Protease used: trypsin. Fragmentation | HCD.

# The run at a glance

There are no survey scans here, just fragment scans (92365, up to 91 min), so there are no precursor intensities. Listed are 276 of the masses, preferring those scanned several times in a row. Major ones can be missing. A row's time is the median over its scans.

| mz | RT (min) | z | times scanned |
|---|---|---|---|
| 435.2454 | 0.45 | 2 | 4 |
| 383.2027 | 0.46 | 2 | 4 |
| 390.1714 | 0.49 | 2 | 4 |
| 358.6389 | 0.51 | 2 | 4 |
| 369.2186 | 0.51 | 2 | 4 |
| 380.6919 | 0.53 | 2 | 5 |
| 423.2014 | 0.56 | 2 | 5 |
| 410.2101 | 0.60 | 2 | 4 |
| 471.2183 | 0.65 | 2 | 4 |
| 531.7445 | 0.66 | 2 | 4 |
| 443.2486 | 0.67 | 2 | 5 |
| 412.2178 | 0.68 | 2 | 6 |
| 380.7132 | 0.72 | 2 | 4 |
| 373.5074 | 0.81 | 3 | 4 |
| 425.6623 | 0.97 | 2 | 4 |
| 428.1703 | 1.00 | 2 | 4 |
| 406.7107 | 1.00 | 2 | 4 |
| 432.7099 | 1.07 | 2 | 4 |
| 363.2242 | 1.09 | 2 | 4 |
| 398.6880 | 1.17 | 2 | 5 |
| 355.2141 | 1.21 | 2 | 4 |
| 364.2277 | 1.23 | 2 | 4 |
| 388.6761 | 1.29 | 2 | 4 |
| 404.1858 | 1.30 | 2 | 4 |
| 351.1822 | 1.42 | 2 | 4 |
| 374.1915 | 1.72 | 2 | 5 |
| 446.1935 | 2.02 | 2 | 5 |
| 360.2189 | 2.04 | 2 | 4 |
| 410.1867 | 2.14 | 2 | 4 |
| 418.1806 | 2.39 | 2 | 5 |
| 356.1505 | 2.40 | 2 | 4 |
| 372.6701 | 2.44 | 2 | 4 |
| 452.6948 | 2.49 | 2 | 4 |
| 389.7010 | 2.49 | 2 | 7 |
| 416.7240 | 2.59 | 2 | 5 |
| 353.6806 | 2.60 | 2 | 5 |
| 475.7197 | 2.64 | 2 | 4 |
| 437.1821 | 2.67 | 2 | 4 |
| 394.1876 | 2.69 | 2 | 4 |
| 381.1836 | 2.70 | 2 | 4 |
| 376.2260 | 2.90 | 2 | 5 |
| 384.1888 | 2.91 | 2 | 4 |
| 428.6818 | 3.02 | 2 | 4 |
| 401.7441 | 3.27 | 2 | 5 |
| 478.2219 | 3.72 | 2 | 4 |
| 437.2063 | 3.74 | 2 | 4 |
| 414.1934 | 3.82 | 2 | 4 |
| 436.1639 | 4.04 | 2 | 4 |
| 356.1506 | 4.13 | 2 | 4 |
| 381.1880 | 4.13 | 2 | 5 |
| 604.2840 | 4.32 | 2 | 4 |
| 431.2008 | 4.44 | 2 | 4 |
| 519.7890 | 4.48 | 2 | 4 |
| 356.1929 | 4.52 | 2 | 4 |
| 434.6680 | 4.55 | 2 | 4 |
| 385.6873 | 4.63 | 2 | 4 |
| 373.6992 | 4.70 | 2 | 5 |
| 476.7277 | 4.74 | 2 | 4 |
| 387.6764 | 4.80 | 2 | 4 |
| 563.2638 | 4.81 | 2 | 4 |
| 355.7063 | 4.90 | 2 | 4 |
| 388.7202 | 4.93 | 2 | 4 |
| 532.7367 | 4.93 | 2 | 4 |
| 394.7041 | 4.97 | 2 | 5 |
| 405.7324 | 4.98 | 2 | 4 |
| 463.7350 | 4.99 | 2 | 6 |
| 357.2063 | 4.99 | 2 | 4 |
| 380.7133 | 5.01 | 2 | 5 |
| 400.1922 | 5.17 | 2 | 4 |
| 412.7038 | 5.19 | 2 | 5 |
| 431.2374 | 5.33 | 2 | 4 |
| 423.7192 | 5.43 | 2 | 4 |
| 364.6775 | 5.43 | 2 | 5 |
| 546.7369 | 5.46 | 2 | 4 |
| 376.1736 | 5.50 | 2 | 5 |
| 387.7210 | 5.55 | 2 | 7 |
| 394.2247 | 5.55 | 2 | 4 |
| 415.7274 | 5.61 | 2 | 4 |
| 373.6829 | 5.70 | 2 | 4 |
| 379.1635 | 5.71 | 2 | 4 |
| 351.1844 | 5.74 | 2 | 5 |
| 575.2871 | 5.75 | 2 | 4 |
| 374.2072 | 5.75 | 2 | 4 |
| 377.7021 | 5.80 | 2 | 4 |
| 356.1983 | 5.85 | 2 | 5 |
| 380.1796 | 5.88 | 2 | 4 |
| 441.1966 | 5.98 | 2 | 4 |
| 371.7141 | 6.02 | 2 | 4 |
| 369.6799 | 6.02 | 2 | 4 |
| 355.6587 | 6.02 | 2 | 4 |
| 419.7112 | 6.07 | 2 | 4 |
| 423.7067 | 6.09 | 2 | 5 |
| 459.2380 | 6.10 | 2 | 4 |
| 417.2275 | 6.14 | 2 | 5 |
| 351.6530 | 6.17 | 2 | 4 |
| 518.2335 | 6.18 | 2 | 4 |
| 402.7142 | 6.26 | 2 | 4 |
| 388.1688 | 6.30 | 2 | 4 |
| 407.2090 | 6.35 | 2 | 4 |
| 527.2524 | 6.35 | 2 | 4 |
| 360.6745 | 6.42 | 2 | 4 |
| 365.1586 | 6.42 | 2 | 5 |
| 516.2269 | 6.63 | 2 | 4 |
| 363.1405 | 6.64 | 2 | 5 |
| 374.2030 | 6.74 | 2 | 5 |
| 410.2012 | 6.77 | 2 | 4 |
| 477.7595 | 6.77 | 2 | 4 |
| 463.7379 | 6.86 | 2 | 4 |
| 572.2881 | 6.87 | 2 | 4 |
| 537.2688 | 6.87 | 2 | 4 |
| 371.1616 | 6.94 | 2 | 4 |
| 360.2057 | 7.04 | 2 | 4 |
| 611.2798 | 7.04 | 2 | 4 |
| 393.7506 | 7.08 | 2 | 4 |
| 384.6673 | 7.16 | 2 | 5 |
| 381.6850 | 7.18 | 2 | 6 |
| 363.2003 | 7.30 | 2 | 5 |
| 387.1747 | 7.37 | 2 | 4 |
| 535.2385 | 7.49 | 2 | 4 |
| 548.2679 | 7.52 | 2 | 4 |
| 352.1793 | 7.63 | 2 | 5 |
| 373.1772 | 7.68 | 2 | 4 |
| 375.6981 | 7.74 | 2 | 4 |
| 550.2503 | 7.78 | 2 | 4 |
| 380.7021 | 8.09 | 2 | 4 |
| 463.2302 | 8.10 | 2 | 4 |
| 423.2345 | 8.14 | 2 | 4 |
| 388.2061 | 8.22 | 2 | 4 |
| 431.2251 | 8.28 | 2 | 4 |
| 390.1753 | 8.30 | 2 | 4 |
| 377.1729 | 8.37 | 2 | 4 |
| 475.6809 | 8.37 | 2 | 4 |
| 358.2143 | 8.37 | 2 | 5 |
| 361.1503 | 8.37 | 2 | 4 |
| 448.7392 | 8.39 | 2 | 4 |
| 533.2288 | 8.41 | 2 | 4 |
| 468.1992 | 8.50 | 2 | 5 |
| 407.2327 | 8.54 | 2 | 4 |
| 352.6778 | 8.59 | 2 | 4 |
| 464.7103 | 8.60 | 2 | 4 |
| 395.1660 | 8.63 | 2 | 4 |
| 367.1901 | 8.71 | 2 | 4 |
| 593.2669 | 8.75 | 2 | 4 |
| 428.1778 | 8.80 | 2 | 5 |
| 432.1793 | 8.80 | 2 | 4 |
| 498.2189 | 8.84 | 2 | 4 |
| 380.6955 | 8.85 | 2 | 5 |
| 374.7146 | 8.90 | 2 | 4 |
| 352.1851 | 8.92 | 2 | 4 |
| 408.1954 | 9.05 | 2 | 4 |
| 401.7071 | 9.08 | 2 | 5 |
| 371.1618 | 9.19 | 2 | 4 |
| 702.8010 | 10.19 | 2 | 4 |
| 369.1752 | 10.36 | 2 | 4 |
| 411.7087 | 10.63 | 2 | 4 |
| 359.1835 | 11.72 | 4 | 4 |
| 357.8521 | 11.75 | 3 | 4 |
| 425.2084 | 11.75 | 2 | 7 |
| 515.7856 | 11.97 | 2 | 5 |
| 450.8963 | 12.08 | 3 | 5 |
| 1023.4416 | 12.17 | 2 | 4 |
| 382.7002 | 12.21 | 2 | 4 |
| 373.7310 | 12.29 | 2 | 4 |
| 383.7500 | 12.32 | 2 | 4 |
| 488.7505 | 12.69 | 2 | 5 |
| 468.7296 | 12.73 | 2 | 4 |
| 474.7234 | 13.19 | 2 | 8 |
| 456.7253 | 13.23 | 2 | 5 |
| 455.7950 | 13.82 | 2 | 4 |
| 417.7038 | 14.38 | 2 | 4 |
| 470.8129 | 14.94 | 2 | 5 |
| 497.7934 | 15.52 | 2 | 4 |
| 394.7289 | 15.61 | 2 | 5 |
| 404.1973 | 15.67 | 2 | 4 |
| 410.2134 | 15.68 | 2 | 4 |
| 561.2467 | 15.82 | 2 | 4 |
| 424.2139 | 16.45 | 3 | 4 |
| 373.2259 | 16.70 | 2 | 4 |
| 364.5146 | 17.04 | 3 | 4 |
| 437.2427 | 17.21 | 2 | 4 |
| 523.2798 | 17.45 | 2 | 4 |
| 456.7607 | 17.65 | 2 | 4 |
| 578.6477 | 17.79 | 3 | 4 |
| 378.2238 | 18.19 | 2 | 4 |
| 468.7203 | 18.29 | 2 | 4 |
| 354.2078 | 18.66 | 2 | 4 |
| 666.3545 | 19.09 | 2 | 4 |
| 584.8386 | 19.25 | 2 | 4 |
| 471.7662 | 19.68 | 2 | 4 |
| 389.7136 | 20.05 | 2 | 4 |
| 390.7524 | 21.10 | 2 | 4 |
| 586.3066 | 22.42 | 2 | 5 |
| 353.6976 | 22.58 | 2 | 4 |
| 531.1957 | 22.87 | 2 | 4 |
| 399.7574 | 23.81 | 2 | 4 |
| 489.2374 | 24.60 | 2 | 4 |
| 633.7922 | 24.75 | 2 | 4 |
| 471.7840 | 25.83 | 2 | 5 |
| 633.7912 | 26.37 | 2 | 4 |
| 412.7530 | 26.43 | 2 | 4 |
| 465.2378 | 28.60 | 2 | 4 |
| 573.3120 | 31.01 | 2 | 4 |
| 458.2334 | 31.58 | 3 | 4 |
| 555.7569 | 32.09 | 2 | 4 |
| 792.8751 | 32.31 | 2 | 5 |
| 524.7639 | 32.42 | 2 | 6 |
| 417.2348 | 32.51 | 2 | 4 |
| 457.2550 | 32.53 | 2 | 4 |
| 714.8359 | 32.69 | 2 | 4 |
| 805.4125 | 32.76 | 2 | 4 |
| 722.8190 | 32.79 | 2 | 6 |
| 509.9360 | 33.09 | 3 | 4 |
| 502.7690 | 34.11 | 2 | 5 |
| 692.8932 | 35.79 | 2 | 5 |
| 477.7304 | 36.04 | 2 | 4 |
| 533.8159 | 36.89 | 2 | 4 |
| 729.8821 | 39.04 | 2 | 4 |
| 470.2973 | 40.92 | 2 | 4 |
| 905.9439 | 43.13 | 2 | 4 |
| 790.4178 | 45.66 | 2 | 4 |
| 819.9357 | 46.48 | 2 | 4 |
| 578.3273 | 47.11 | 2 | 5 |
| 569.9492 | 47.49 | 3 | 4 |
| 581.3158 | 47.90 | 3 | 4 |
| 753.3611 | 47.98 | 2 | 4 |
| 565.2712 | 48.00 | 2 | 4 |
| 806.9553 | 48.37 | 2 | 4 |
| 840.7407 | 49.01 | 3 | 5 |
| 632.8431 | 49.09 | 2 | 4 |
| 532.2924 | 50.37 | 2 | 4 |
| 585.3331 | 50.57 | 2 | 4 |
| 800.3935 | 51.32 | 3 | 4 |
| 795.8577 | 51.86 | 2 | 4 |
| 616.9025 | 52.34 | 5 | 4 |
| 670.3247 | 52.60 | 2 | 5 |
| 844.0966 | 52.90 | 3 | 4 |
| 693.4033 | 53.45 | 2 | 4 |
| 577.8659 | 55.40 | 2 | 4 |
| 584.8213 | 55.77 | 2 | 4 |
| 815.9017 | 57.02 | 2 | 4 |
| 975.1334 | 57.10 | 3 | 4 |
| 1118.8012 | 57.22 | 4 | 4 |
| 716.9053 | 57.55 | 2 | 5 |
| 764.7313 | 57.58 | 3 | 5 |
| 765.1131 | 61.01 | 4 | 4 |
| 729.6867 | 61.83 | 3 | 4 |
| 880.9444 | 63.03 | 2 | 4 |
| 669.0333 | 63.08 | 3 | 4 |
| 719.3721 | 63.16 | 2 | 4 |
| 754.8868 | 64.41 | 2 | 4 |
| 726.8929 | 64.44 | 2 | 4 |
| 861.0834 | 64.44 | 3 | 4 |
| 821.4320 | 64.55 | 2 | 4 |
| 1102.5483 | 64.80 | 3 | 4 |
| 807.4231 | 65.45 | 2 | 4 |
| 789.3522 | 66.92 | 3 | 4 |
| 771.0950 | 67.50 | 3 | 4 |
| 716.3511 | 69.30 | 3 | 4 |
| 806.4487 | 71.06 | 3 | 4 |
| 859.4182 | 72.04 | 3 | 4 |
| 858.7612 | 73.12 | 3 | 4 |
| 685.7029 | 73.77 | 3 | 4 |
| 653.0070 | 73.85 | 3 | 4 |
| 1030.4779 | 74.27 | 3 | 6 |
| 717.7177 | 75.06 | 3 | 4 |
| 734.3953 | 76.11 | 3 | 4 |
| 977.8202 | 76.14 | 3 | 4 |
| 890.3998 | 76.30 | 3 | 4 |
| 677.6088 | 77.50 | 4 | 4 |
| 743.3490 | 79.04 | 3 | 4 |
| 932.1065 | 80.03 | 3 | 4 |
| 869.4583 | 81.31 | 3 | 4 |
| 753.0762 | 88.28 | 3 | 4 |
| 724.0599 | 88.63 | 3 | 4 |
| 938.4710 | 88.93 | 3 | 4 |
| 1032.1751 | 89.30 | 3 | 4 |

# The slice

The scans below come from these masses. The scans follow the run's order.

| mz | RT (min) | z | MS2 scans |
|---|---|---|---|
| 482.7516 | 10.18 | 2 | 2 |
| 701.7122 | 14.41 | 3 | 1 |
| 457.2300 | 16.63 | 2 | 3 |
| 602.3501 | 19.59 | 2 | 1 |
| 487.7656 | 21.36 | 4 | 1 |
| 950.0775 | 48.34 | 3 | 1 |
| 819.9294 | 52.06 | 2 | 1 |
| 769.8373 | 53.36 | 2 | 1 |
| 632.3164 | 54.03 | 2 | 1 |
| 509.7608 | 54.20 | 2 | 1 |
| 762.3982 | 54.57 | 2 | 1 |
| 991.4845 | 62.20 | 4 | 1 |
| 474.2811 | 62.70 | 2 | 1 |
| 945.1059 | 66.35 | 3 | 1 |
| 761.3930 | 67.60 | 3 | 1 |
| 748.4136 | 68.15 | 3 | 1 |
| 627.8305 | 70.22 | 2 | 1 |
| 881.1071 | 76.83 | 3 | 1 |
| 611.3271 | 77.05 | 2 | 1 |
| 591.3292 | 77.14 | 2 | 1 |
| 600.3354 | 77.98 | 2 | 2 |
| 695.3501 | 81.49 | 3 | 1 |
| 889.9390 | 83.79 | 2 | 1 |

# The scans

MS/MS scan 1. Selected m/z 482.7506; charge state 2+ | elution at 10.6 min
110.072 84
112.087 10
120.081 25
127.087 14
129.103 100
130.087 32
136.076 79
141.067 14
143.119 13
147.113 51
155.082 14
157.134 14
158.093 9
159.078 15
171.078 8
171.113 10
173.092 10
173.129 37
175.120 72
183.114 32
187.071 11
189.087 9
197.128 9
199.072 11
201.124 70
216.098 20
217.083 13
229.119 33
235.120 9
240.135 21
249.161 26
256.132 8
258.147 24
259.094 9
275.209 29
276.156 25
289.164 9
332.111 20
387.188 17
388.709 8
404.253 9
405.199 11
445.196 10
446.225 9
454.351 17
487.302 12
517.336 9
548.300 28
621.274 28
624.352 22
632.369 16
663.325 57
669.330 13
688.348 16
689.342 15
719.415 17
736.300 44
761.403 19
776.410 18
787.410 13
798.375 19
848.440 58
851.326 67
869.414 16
Plausible peptides: none found

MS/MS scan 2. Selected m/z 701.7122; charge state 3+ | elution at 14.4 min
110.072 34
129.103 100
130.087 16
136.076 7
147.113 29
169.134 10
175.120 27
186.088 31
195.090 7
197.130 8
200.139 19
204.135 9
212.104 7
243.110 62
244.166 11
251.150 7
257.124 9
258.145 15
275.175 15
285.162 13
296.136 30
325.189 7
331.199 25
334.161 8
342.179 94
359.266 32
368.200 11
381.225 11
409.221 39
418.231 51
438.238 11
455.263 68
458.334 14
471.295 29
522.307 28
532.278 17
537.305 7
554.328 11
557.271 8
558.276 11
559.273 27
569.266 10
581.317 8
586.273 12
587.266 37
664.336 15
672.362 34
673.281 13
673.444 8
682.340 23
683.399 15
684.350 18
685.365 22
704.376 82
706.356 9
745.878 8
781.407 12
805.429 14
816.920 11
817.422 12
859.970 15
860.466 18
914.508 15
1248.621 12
Plausible peptides:
1. ANAKPVKEDHVSVDAAPVQK (prob. 90%)
Ions assigned:
* 110.072 = Imm-H
* 129.103 = y1-H2O
* 130.087 = y1-NH3
* 147.113 = y1
* 186.088 = b2
* 257.124 = b3
* 258.145 = y2-NH3
* 275.175 = y2
* 471.295 = y4
* 745.878 = b14^2
* 781.407 = b15^2
* 816.920 = b16^2
* 817.422 = b16^2 M+1
* 859.970 = y16^2
* 860.466 = y16^2 M+1
* 914.508 = y9
* 1248.621 = y12-NH3

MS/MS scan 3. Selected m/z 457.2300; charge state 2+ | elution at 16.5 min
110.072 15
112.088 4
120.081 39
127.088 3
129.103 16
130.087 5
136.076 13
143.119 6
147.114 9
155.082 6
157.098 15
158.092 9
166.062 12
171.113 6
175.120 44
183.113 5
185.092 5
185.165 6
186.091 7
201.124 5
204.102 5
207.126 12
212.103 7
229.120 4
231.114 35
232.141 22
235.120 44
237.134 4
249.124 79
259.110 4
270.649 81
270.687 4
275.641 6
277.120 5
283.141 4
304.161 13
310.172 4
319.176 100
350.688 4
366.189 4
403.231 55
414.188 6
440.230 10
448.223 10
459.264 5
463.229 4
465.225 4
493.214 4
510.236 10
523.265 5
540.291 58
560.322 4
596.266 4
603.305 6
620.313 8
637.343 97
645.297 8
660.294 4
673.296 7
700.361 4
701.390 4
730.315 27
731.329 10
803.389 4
Plausible peptides:
1. EFPHVER (prob. 85%)
Ions assigned:
* 110.072 = Imm-H
* 112.088 = Imm-R-NH3
* 120.081 = Imm-F
* 158.092 = y1-NH3
* 175.120 = y1
* 201.124 = internal VE-CO
* 207.126 = internal PH-CO
* 229.120 = internal VE
* 235.120 = internal PH
* 237.134 = internal HV
* 249.124 = a2
* 259.110 = b2-H2O
* 270.649 = y4^2
* 277.120 = b2
* 304.161 = y2
* 310.172 = y5-H2O^2
* 319.176 = y5^2
* 403.231 = y3
* 448.223 = precursor-H2O^2
* 463.229 = internal PHVE
* 523.265 = y4-NH3
* 540.291 = y4
* 620.313 = y5-NH3
* 637.343 = y5

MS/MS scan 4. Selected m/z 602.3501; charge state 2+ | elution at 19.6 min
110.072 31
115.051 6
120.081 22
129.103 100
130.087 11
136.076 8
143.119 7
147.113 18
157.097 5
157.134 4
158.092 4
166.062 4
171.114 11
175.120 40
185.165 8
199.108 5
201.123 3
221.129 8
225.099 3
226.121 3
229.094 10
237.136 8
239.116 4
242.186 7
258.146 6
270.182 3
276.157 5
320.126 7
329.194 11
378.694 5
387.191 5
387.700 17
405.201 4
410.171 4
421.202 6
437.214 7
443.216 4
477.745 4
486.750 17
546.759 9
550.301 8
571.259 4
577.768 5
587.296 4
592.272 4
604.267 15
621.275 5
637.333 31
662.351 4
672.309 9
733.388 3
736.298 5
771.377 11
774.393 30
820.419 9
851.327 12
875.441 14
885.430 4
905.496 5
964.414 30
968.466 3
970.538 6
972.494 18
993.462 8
Plausible peptides: not identified
Seems to contain ions of: GGNPTHSIFDR (2+), giving b2 115.051, y1 175.120, b3 229.094, y3 437.214, y4 550.301, y5 637.333, y6 774.393, y7 875.441, y8 972.494

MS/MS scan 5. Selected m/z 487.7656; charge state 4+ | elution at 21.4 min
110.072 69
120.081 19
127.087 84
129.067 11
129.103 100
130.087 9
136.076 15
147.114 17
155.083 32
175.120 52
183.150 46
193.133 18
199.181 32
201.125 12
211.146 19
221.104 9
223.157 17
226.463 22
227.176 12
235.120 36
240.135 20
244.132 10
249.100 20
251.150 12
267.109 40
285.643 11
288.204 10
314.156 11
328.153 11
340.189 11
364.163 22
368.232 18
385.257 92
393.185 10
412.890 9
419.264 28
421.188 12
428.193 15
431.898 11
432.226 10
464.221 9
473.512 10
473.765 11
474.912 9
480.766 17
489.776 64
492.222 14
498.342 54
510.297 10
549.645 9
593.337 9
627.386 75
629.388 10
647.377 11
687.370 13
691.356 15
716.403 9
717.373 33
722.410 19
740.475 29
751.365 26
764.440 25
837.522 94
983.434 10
Plausible peptides:
1. GPEHPHEAQKPIELPIR (prob. 99%)
Ions assigned:
* 110.072 = Imm-H
* 127.087 = a2
* 155.083 = b2
* 175.120 = y1
* 183.150 = internal PI-CO
* 193.133 = y3^2
* 211.146 = internal PI
* 235.120 = internal HP
* 249.100 = internal EH-H2O
* 267.109 = internal EH
* 288.204 = y2
* 328.153 = b6^2
* 340.189 = internal PIE
* 364.163 = internal PEH
* 368.232 = y3-NH3
* 385.257 = y3
* 419.264 = y7^2
* 421.188 = b4
* 428.193 = b8^2
* 473.512 = y16^4
* 473.765 = y16^4 M+1
* 492.222 = b9^2
* 498.342 = y4
* 627.386 = y5
* 647.377 = y11^2
* 691.356 = internal PHEAQK
* 740.475 = y6
* 764.440 = y13^2
* 837.522 = y7
* 983.434 = b9

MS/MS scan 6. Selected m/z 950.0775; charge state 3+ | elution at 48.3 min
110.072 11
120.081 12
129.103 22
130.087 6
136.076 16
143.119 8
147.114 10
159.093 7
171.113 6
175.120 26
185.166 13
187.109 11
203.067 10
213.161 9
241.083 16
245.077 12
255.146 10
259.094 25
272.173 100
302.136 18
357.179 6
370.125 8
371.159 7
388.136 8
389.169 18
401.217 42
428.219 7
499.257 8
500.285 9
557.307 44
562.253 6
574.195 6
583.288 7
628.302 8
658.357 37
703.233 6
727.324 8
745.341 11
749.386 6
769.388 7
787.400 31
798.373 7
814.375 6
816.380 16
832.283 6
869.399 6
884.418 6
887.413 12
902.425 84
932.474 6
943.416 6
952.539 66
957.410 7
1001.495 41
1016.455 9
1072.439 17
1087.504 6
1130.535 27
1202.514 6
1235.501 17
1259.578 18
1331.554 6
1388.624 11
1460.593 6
Plausible peptides:
1. SDVSPSTAAAEADEEEEEVDETGVEPR (prob. 99%)
Ions assigned:
* 175.120 = y1
* 187.109 = internal VS
* 203.067 = b2
* 241.083 = internal EE-H2O
* 245.077 = internal DE
* 255.146 = y2-NH3
* 259.094 = internal EE
* 272.173 = y2
* 302.136 = b3
* 357.179 = internal PSTA
* 370.125 = internal EEE-H2O
* 371.159 = b4-H2O
* 388.136 = internal EEE
* 389.169 = b4
* 401.217 = y3
* 428.219 = internal PSTAA
* 500.285 = y4
* 557.307 = y5
* 658.357 = y6
* 727.324 = b8-H2O
* 745.341 = b8
* 769.388 = y7-H2O
* 787.400 = y7
* 798.373 = b9-H2O
* 816.380 = b9
* 869.399 = b10-H2O
* 884.418 = y8-H2O
* 887.413 = b10
* 902.425 = y8
* 1001.495 = y9
* 1016.455 = b11
* 1087.504 = b12
* 1130.535 = y10
* 1202.514 = b13
* 1259.578 = y11
* 1388.624 = y12

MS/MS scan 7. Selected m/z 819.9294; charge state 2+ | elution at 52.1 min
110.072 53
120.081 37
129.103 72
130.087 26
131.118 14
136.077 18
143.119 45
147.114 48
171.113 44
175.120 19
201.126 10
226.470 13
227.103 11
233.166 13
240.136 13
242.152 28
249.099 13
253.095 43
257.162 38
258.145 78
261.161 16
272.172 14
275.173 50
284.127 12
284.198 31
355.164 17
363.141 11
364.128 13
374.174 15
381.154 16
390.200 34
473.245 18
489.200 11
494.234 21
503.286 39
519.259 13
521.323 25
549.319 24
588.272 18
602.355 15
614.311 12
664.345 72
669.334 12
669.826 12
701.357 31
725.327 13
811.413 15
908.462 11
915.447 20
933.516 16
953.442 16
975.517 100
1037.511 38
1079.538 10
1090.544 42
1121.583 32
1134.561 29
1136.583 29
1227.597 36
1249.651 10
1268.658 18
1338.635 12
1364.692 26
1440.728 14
Plausible peptides:
1. GILQHDPFEVLDQK (prob. 99%)
Ions assigned:
* 110.072 = Imm-H
* 120.081 = Imm-F
* 129.103 = y1-H2O
* 130.087 = y1-NH3
* 143.119 = a2
* 147.114 = y1
* 171.113 = b2
* 242.152 = internal LQ
* 253.095 = internal HD
* 257.162 = y2-H2O
* 258.145 = y2-NH3
* 275.173 = y2
* 284.198 = b3
* 374.174 = internal PFE
* 381.154 = internal QHD
* 390.200 = y3
* 473.245 = internal PFEV
* 489.200 = internal DPFE
* 494.234 = internal LQHD
* 503.286 = y4
* 519.259 = b9^2
* 521.323 = a5
* 549.319 = b5
* 602.355 = y5
* 614.311 = y10^2
* 664.345 = b6
* 669.334 = y11-H2O^2
* 669.826 = y11-NH3^2
* 701.357 = internal PFEVLD
* 811.413 = precursor-NH3^2
* 908.462 = b8
* 975.517 = y8
* 1037.511 = b9
* 1090.544 = y9
* 1136.583 = b10
* 1227.597 = y10
* 1249.651 = b11
* 1338.635 = y11-NH3
* 1364.692 = b12

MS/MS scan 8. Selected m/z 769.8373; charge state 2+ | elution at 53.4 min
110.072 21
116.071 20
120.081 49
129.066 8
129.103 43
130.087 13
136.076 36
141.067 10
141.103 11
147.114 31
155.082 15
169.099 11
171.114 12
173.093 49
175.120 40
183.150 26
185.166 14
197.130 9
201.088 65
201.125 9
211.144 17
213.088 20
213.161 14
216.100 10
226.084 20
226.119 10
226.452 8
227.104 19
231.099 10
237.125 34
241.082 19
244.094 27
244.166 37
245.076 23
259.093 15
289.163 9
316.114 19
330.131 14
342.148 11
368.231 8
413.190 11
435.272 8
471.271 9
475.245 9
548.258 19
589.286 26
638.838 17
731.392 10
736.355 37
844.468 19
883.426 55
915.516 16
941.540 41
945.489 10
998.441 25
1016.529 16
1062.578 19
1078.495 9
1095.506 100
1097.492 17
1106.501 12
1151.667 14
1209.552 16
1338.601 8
Plausible peptides:
1. AEENPDFFNWNR (prob. 99%)
Ions assigned:
* 120.081 = Imm-F
* 173.093 = a2
* 175.120 = y1
* 201.088 = b2
* 289.163 = y2
* 330.131 = b3
* 475.245 = y3
* 548.258 = y8^2
* 589.286 = y4
* 736.355 = y5
* 883.426 = y6
* 1095.506 = y8
* 1209.552 = y9
* 1338.601 = y10

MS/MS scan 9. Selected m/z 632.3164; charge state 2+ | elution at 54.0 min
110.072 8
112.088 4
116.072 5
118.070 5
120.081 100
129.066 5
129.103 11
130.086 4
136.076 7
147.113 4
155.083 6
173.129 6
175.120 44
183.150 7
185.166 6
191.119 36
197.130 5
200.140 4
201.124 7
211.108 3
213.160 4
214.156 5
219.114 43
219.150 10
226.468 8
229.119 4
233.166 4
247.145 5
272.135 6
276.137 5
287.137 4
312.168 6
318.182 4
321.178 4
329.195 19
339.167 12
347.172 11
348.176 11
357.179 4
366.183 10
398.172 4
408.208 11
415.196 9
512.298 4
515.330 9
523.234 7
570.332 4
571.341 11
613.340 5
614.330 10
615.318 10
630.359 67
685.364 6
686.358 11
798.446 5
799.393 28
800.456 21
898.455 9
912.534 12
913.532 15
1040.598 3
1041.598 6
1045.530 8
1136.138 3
Plausible peptides:
1. FAFVLYDSSSK (prob. 99%)
Ions assigned:
* 120.081 = Imm-F
* 129.103 = y1-H2O
* 130.086 = y1-NH3
* 136.076 = Imm-Y
* 147.113 = y1
* 191.119 = a2
* 219.114 = b2
* 318.182 = internal AFV
* 321.178 = y3
* 348.176 = b3-H2O
* 366.183 = b3
* 408.208 = y4
* 523.234 = y5
* 799.393 = y7
* 898.455 = y8
* 1045.530 = y9

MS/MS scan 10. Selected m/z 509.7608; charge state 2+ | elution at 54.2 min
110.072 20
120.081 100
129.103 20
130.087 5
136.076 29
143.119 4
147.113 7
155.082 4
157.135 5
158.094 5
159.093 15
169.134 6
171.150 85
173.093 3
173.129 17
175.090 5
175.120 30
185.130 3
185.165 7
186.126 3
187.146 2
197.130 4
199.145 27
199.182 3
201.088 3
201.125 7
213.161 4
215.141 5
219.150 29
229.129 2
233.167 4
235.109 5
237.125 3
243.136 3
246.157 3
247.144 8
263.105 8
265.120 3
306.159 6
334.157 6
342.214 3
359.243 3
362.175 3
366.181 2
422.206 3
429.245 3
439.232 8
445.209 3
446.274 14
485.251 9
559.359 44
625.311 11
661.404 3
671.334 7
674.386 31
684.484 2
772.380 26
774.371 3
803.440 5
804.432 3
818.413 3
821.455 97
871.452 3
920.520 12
Plausible peptides:
1. FVFWYTR (prob. 99%)
Ions assigned:
* 120.081 = Imm-F
* 136.076 = Imm-Y
* 158.094 = y1-NH3
* 159.093 = Imm-W
* 175.120 = y1
* 219.150 = a2
* 247.144 = b2
* 422.206 = y3-NH3
* 439.232 = y3
* 625.311 = y4
* 772.380 = y5
* 871.452 = y6

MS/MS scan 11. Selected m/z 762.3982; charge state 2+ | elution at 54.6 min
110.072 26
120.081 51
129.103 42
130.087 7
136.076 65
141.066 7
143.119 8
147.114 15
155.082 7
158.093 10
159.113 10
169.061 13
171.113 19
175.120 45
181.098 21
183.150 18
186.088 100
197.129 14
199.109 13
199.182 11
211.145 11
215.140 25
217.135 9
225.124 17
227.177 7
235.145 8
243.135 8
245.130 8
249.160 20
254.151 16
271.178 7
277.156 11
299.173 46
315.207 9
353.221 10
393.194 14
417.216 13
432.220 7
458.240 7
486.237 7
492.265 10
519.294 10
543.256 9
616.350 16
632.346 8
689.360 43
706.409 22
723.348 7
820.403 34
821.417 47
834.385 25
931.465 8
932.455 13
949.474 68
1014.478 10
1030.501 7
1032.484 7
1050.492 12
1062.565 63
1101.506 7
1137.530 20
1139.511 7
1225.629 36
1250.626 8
Plausible peptides:
1. ANIYLQDTIVSMR (prob. 99%)
Ions assigned:
* 136.076 = Imm-Y
* 158.093 = a2
* 169.061 = b2-NH3
* 175.120 = y1
* 186.088 = b2
* 197.129 = internal TI-H2O
* 215.140 = internal TI
* 249.160 = internal IY-CO
* 271.178 = a3
* 277.156 = internal IY
* 299.173 = b3
* 393.194 = y3
* 492.265 = y4
* 821.417 = y7
* 931.465 = y8-H2O
* 932.455 = y8-NH3
* 949.474 = y8
* 1062.565 = y9
* 1225.629 = y10

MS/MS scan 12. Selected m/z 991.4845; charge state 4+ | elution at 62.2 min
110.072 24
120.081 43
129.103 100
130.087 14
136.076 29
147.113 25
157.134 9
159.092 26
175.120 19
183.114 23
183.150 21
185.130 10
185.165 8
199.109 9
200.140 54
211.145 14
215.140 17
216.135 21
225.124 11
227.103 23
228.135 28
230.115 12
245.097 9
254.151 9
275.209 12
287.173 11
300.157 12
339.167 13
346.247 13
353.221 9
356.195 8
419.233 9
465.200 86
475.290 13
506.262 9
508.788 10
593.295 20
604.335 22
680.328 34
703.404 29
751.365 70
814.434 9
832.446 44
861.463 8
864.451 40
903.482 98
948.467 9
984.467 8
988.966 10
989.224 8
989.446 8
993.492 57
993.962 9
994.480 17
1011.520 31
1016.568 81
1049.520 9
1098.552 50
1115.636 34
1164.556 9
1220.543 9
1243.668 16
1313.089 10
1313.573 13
Plausible peptides: unidentified

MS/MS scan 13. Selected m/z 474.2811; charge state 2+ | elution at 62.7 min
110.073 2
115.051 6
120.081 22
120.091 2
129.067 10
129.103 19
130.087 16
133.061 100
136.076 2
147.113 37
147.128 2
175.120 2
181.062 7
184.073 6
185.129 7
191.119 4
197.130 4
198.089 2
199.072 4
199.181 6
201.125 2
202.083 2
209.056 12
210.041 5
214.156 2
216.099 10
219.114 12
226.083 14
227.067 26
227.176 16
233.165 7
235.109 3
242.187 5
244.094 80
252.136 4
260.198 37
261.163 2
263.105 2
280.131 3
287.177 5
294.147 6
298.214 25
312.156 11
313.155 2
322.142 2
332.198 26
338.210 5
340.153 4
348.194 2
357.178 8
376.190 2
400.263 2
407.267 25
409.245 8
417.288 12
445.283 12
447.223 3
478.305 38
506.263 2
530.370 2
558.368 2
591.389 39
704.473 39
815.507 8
Plausible peptides:
1. DQLLAFLK (prob. 99%)
Ions assigned:
* 120.081 = Imm-F
* 129.103 = y1-H2O
* 130.087 = y1-NH3
* 147.113 = y1
* 185.129 = internal LA
* 191.119 = internal AF-CO
* 199.181 = internal LL-CO
* 216.099 = a2
* 219.114 = internal AF
* 226.083 = b2-H2O
* 227.067 = b2-NH3
* 227.176 = internal LL
* 233.165 = internal FL-CO
* 242.187 = y2-H2O
* 244.094 = b2
* 260.198 = y2
* 261.163 = internal FL
* 298.214 = internal LLA
* 332.198 = internal LAF
* 340.153 = b3-NH3
* 357.178 = b3
* 407.267 = y3
* 445.283 = internal LLAF
* 478.305 = y4
* 591.389 = y5
* 704.473 = y6
* 815.507 = y7-NH3

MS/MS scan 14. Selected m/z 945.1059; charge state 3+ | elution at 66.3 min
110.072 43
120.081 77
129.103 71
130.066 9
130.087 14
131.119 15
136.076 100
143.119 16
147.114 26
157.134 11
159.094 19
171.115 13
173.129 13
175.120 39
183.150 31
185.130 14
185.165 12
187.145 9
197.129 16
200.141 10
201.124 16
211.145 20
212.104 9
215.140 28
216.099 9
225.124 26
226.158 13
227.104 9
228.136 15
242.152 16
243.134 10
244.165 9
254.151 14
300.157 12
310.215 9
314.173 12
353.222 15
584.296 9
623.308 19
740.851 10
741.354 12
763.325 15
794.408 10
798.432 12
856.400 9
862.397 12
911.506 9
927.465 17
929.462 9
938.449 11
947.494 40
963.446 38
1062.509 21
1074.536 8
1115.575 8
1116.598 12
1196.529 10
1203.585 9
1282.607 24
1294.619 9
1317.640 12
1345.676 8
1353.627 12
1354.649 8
Plausible peptides:
1. LPGQGFNVNFENYAGYVTVNEESER (prob. 99%)
Ions assigned:
* 120.081 = Imm-F
* 136.076 = Imm-Y
* 175.120 = y1
* 183.150 = a2
* 211.145 = b2
* 763.325 = y6
* 862.397 = y7
* 927.465 = b9
* 963.446 = y8
* 1062.509 = y9
* 1074.536 = b10
* 1203.585 = b11
* 1282.607 = y11
* 1317.640 = b12
* 1353.627 = y12

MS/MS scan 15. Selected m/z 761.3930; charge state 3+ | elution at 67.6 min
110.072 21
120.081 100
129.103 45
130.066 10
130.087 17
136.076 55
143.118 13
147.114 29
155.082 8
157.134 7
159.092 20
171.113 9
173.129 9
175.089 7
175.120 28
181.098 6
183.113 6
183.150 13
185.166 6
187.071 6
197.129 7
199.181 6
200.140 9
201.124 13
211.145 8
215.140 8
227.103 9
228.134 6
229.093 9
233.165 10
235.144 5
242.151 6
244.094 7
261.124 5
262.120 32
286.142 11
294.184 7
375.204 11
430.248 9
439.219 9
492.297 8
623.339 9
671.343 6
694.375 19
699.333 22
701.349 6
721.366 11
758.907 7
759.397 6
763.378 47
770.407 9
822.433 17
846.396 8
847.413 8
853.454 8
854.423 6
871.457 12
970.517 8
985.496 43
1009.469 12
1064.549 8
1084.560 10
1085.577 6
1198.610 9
Plausible peptides:
1. KAADVADVTVNNVYQAMGFLR (prob. 99%)
Ions assigned:
* 120.081 = Imm-F
* 136.076 = Imm-Y
* 175.120 = y1
* 183.113 = b2-NH3
* 200.140 = b2
* 286.142 = internal ADV
* 492.297 = y4
* 623.339 = y5
* 671.343 = b7
* 694.375 = y6
* 770.407 = b8
* 822.433 = y7
* 853.454 = b9-H2O
* 854.423 = b9-NH3
* 871.457 = b9
* 970.517 = b10
* 985.496 = y8
* 1084.560 = b11
* 1198.610 = b12

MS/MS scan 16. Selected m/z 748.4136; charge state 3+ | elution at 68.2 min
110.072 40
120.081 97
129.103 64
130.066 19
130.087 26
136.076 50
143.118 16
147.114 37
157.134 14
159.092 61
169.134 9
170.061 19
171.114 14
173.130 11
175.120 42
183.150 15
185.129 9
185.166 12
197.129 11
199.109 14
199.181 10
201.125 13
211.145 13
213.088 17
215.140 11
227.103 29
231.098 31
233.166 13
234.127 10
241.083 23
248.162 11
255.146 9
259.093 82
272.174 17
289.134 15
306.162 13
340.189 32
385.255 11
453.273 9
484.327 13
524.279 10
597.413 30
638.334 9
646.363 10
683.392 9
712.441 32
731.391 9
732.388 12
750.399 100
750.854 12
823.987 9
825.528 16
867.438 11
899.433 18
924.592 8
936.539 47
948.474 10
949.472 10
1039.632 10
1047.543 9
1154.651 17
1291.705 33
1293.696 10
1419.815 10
Plausible peptides:
1. EEIPELLKHDDVIDLVIPR (prob. 99%)
Ions assigned:
* 110.072 = Imm-H
* 175.120 = y1
* 231.098 = a2
* 241.083 = b2-H2O
* 255.146 = y2-NH3
* 259.093 = b2
* 272.174 = y2
* 340.189 = internal EIP
* 385.255 = y3
* 453.273 = internal IPEL
* 484.327 = y4
* 597.413 = y5
* 646.363 = y11^2
* 712.441 = y6
* 825.528 = y7
* 924.592 = y8
* 936.539 = y16^2
* 1039.632 = y9
* 1154.651 = y10
* 1291.705 = y11
* 1419.815 = y12

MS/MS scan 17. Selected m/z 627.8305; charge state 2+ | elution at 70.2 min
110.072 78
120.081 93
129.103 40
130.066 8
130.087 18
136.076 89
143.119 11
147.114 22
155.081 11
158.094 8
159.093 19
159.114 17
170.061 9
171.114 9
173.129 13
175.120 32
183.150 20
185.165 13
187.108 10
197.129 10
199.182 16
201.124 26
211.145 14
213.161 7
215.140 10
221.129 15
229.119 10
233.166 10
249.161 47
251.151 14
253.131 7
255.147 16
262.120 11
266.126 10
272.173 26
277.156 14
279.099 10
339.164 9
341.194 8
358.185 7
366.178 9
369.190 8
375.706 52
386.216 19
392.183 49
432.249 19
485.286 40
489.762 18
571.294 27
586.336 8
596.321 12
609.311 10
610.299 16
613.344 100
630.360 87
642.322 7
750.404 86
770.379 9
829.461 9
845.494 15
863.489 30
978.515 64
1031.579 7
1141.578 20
Plausible peptides:
1. IYDLHQVNPR (prob. 99%)
Ions assigned:
* 110.072 = Imm-H
* 136.076 = Imm-Y
* 158.094 = y1-NH3
* 175.120 = y1
* 201.124 = internal DL-CO
* 229.119 = internal DL
* 249.161 = a2
* 251.151 = internal LH
* 255.147 = y2-NH3
* 266.126 = internal HQ
* 272.173 = y2
* 277.156 = b2
* 279.099 = internal YD
* 366.178 = internal DLH
* 369.190 = y3-NH3
* 375.706 = y6^2
* 386.216 = y3
* 392.183 = b3
* 432.249 = y7^2
* 485.286 = y4
* 489.762 = y8^2
* 571.294 = y9^2
* 596.321 = y5-NH3
* 613.344 = y5
* 642.322 = b5
* 750.404 = y6
* 770.379 = b6
* 863.489 = y7
* 978.515 = y8
* 1141.578 = y9

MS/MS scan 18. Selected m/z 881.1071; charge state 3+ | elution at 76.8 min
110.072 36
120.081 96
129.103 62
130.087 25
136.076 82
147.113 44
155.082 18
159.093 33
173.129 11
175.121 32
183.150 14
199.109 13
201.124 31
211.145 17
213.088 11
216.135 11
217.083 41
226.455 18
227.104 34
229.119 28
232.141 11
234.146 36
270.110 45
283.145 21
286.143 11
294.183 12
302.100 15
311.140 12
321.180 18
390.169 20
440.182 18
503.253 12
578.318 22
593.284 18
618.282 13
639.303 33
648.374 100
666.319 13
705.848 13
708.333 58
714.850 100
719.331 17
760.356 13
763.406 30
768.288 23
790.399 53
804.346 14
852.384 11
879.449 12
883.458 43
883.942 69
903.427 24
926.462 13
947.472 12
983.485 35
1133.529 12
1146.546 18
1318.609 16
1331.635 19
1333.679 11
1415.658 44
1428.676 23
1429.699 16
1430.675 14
Plausible peptides:
1. FYELYGIVEVPPSLEDPDTGVSSK (prob. 90%)
Ions assigned:
* 120.081 = Imm-F
* 129.103 = y1-H2O
* 130.087 = y1-NH3
* 136.076 = Imm-Y
* 147.113 = y1
* 216.135 = y2-H2O
* 234.146 = y2
* 283.145 = a2
* 294.183 = internal VPP
* 311.140 = b2
* 321.180 = y3
* 440.182 = b3
* 578.318 = y6
* 639.303 = internal PPSLED
* 666.319 = y13^2
* 705.848 = y14-H2O^2
* 714.850 = y14^2
* 790.399 = y8
* 926.462 = y18-NH3^2
* 1331.635 = y13
* 1428.676 = y14

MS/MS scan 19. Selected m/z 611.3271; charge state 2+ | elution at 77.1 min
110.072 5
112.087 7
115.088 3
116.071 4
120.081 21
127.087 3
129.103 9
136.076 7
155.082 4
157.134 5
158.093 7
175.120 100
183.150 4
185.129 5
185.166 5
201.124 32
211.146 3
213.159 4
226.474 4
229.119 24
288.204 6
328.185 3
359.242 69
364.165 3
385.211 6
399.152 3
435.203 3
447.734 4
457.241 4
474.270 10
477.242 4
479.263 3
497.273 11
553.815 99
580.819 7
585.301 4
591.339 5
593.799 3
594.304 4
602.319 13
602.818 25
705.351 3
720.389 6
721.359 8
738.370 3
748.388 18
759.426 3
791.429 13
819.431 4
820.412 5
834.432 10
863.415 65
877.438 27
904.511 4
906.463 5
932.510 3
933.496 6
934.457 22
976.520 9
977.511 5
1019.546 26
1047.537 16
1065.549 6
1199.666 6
Plausible peptides:
1. DLVGVLEDAIR with a sodium ion in place of a proton (+21.982 Da); the site is not settled (prob. 90%)
Ions assigned:
* 112.087 = Imm-R-NH3
* 157.134 = internal AI-CO
* 158.093 = y1-NH3
* 175.120 = y1
* 185.129 = internal AI
* 185.166 = internal LV-CO
* 201.124 = a2
* 213.159 = internal LV
* 229.119 = b2
* 288.204 = y2
* 328.185 = b3
* 359.242 = y3
* 385.211 = b4
* 447.734 = y8^2
* 457.241 = y4-NH3
* 474.270 = y4
* 497.273 = y9^2
* 553.815 = y10^2
* 602.319 = precursor-H2O^2
* 602.818 = precursor-NH3^2
* 720.389 = a7
* 748.388 = b7
* 819.431 = y7-H2O
* 863.415 = b8
* 877.438 = y8-NH3
* 906.463 = a9
* 934.457 = b9
* 976.520 = y9-NH3
* 1019.546 = a10
* 1047.537 = b10

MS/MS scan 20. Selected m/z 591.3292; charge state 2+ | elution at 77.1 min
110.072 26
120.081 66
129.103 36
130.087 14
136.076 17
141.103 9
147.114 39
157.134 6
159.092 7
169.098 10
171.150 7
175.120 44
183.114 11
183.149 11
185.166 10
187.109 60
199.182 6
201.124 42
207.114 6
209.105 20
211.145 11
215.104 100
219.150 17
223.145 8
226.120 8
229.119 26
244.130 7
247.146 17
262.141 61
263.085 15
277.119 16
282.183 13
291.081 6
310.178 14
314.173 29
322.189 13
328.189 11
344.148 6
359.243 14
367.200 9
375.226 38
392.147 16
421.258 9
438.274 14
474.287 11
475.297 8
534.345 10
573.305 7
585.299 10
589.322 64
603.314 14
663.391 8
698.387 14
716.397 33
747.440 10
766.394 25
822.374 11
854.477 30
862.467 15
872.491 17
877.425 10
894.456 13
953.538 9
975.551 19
Plausible peptides: unassigned

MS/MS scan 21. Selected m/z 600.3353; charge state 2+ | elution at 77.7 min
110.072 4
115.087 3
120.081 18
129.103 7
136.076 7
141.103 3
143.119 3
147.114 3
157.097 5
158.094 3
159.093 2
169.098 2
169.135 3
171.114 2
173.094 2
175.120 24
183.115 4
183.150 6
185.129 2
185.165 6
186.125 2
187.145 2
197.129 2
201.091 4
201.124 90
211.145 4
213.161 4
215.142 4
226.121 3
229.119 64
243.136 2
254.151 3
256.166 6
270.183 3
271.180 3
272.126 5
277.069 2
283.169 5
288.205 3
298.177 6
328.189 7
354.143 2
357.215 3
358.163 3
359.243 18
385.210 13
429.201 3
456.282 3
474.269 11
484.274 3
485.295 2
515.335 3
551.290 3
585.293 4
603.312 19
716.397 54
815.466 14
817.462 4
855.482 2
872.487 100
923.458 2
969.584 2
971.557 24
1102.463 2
Relative to scan 19, this peptide measures about 21.98 Da lighter. The peaks in common include that scan's b2, b3, b4, y1, y2, y3 and y4.
Plausible peptides:
1. DLVGVLEDAIR (prob. 99%)
Ions assigned:
* 129.103 = internal VG-CO
* 157.097 = internal VG
* 158.094 = y1-NH3
* 175.120 = y1
* 185.129 = internal AI
* 185.165 = internal LV-CO
* 201.124 = a2
* 213.161 = internal LV
* 215.142 = internal LE-CO
* 229.119 = b2
* 243.136 = internal LE
* 256.166 = internal VGV
* 270.183 = internal LVG
* 271.180 = y2-NH3
* 288.205 = y2
* 328.189 = b3
* 357.215 = a4
* 358.163 = internal LED
* 359.243 = y3
* 385.210 = b4
* 429.201 = internal LEDA
* 456.282 = a5
* 474.269 = y4
* 484.274 = b5
* 603.312 = y5
* 716.397 = y6
* 815.466 = y7
* 872.487 = y8
* 971.557 = y9

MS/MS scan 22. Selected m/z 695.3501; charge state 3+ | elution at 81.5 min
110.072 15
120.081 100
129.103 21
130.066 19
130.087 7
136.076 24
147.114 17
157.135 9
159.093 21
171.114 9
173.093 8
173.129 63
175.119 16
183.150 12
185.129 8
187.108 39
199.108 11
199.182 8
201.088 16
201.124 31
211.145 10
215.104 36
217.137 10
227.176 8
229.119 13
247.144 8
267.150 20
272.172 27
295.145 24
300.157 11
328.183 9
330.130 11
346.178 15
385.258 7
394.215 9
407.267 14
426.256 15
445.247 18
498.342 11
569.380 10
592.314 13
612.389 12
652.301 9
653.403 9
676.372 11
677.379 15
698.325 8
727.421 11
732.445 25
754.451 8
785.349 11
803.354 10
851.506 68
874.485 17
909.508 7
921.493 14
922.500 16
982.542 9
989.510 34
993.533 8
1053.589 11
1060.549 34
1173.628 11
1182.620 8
Plausible peptides:
1. TVAEEWSVEAMPTFVFLK (prob. 99%)
Ions assigned:
* 120.081 = Imm-F
* 129.103 = y1-H2O
* 130.087 = y1-NH3
* 147.114 = y1
* 159.093 = Imm-W
* 173.129 = a2
* 201.124 = b2
* 300.157 = internal VAE
* 330.130 = internal AEE
* 346.178 = internal PTF
* 394.215 = internal FVF
* 407.267 = y3
* 426.256 = y7^2
* 445.247 = internal PTFV
* 592.314 = internal PTFVF
* 653.403 = y5
* 698.325 = b6-H2O
* 754.451 = y6
* 785.349 = b7-H2O
* 803.354 = b7
* 851.506 = y7
* 982.542 = y8
* 1053.589 = y9
* 1182.620 = y10

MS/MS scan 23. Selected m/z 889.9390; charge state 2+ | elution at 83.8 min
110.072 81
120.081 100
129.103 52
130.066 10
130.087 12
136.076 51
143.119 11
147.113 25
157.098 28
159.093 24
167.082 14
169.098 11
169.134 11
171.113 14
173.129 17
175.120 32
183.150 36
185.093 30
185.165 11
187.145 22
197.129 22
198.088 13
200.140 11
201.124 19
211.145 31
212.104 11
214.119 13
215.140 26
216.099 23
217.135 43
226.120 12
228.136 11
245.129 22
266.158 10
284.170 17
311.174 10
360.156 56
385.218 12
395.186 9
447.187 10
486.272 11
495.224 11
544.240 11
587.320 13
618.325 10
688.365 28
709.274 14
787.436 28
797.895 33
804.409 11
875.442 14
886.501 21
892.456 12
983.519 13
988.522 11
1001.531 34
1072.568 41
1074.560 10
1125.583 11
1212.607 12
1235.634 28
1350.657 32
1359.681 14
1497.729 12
Plausible peptides:
1. PSPFDYADVVTTTTHK (prob. 90%)
Ions assigned:
* 110.072 = Imm-H
* 120.081 = Imm-F
* 129.103 = y1-H2O
* 130.087 = y1-NH3
* 136.076 = Imm-Y
* 147.113 = y1
* 157.098 = a2
* 167.082 = b2-H2O
* 173.129 = internal VT-CO
* 185.093 = b2
* 201.124 = internal VT
* 217.135 = internal PF-CO
* 245.129 = internal PF
* 284.170 = y2
* 360.156 = internal PFD
* 385.218 = y3
* 447.187 = internal SPFD
* 486.272 = y4
* 544.240 = b5
* 587.320 = y5
* 618.325 = y11^2
* 688.365 = y6
* 787.436 = y7
* 797.895 = y14^2
* 886.501 = y8
* 983.519 = y9-H2O
* 1001.531 = y9
* 1072.568 = y10
* 1235.634 = y11
* 1350.657 = y12
* 1497.729 = y13

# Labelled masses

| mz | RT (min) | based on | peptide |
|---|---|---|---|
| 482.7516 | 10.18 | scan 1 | unassigned |
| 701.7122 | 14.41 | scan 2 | ANAKPVKEDHVSVDAAPVQK |
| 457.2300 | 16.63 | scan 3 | EFPHVER |
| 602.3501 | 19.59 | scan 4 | unassigned |
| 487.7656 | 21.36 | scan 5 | GPEHPHEAQKPIELPIR |
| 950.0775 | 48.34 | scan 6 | SDVSPSTAAAEADEEEEEVDETGVEPR |
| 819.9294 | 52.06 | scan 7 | GILQHDPFEVLDQK |
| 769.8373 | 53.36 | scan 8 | AEENPDFFNWNR |
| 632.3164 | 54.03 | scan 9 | FAFVLYDSSSK |
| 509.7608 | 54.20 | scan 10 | FVFWYTR |
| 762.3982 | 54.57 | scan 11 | ANIYLQDTIVSMR |
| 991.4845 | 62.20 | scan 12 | unassigned |
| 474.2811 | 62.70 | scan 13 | DQLLAFLK |
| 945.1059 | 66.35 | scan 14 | LPGQGFNVNFENYAGYVTVNEESER |
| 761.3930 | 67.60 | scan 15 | KAADVADVTVNNVYQAMGFLR |
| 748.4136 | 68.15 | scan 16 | EEIPELLKHDDVIDLVIPR |
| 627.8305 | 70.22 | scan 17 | IYDLHQVNPR |
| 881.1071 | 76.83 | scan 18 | FYELYGIVEVPPSLEDPDTGVSSK |
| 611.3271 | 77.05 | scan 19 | DLVGVLEDAIR and a sodium ion in place of a proton (+21.982 Da), position not fixed by the fragments |
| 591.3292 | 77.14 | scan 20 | unassigned |
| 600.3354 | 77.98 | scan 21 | DLVGVLEDAIR |
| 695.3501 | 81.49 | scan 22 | TVAEEWSVEAMPTFVFLK |
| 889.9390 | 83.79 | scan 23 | PSPFDYADVVTTTTHK |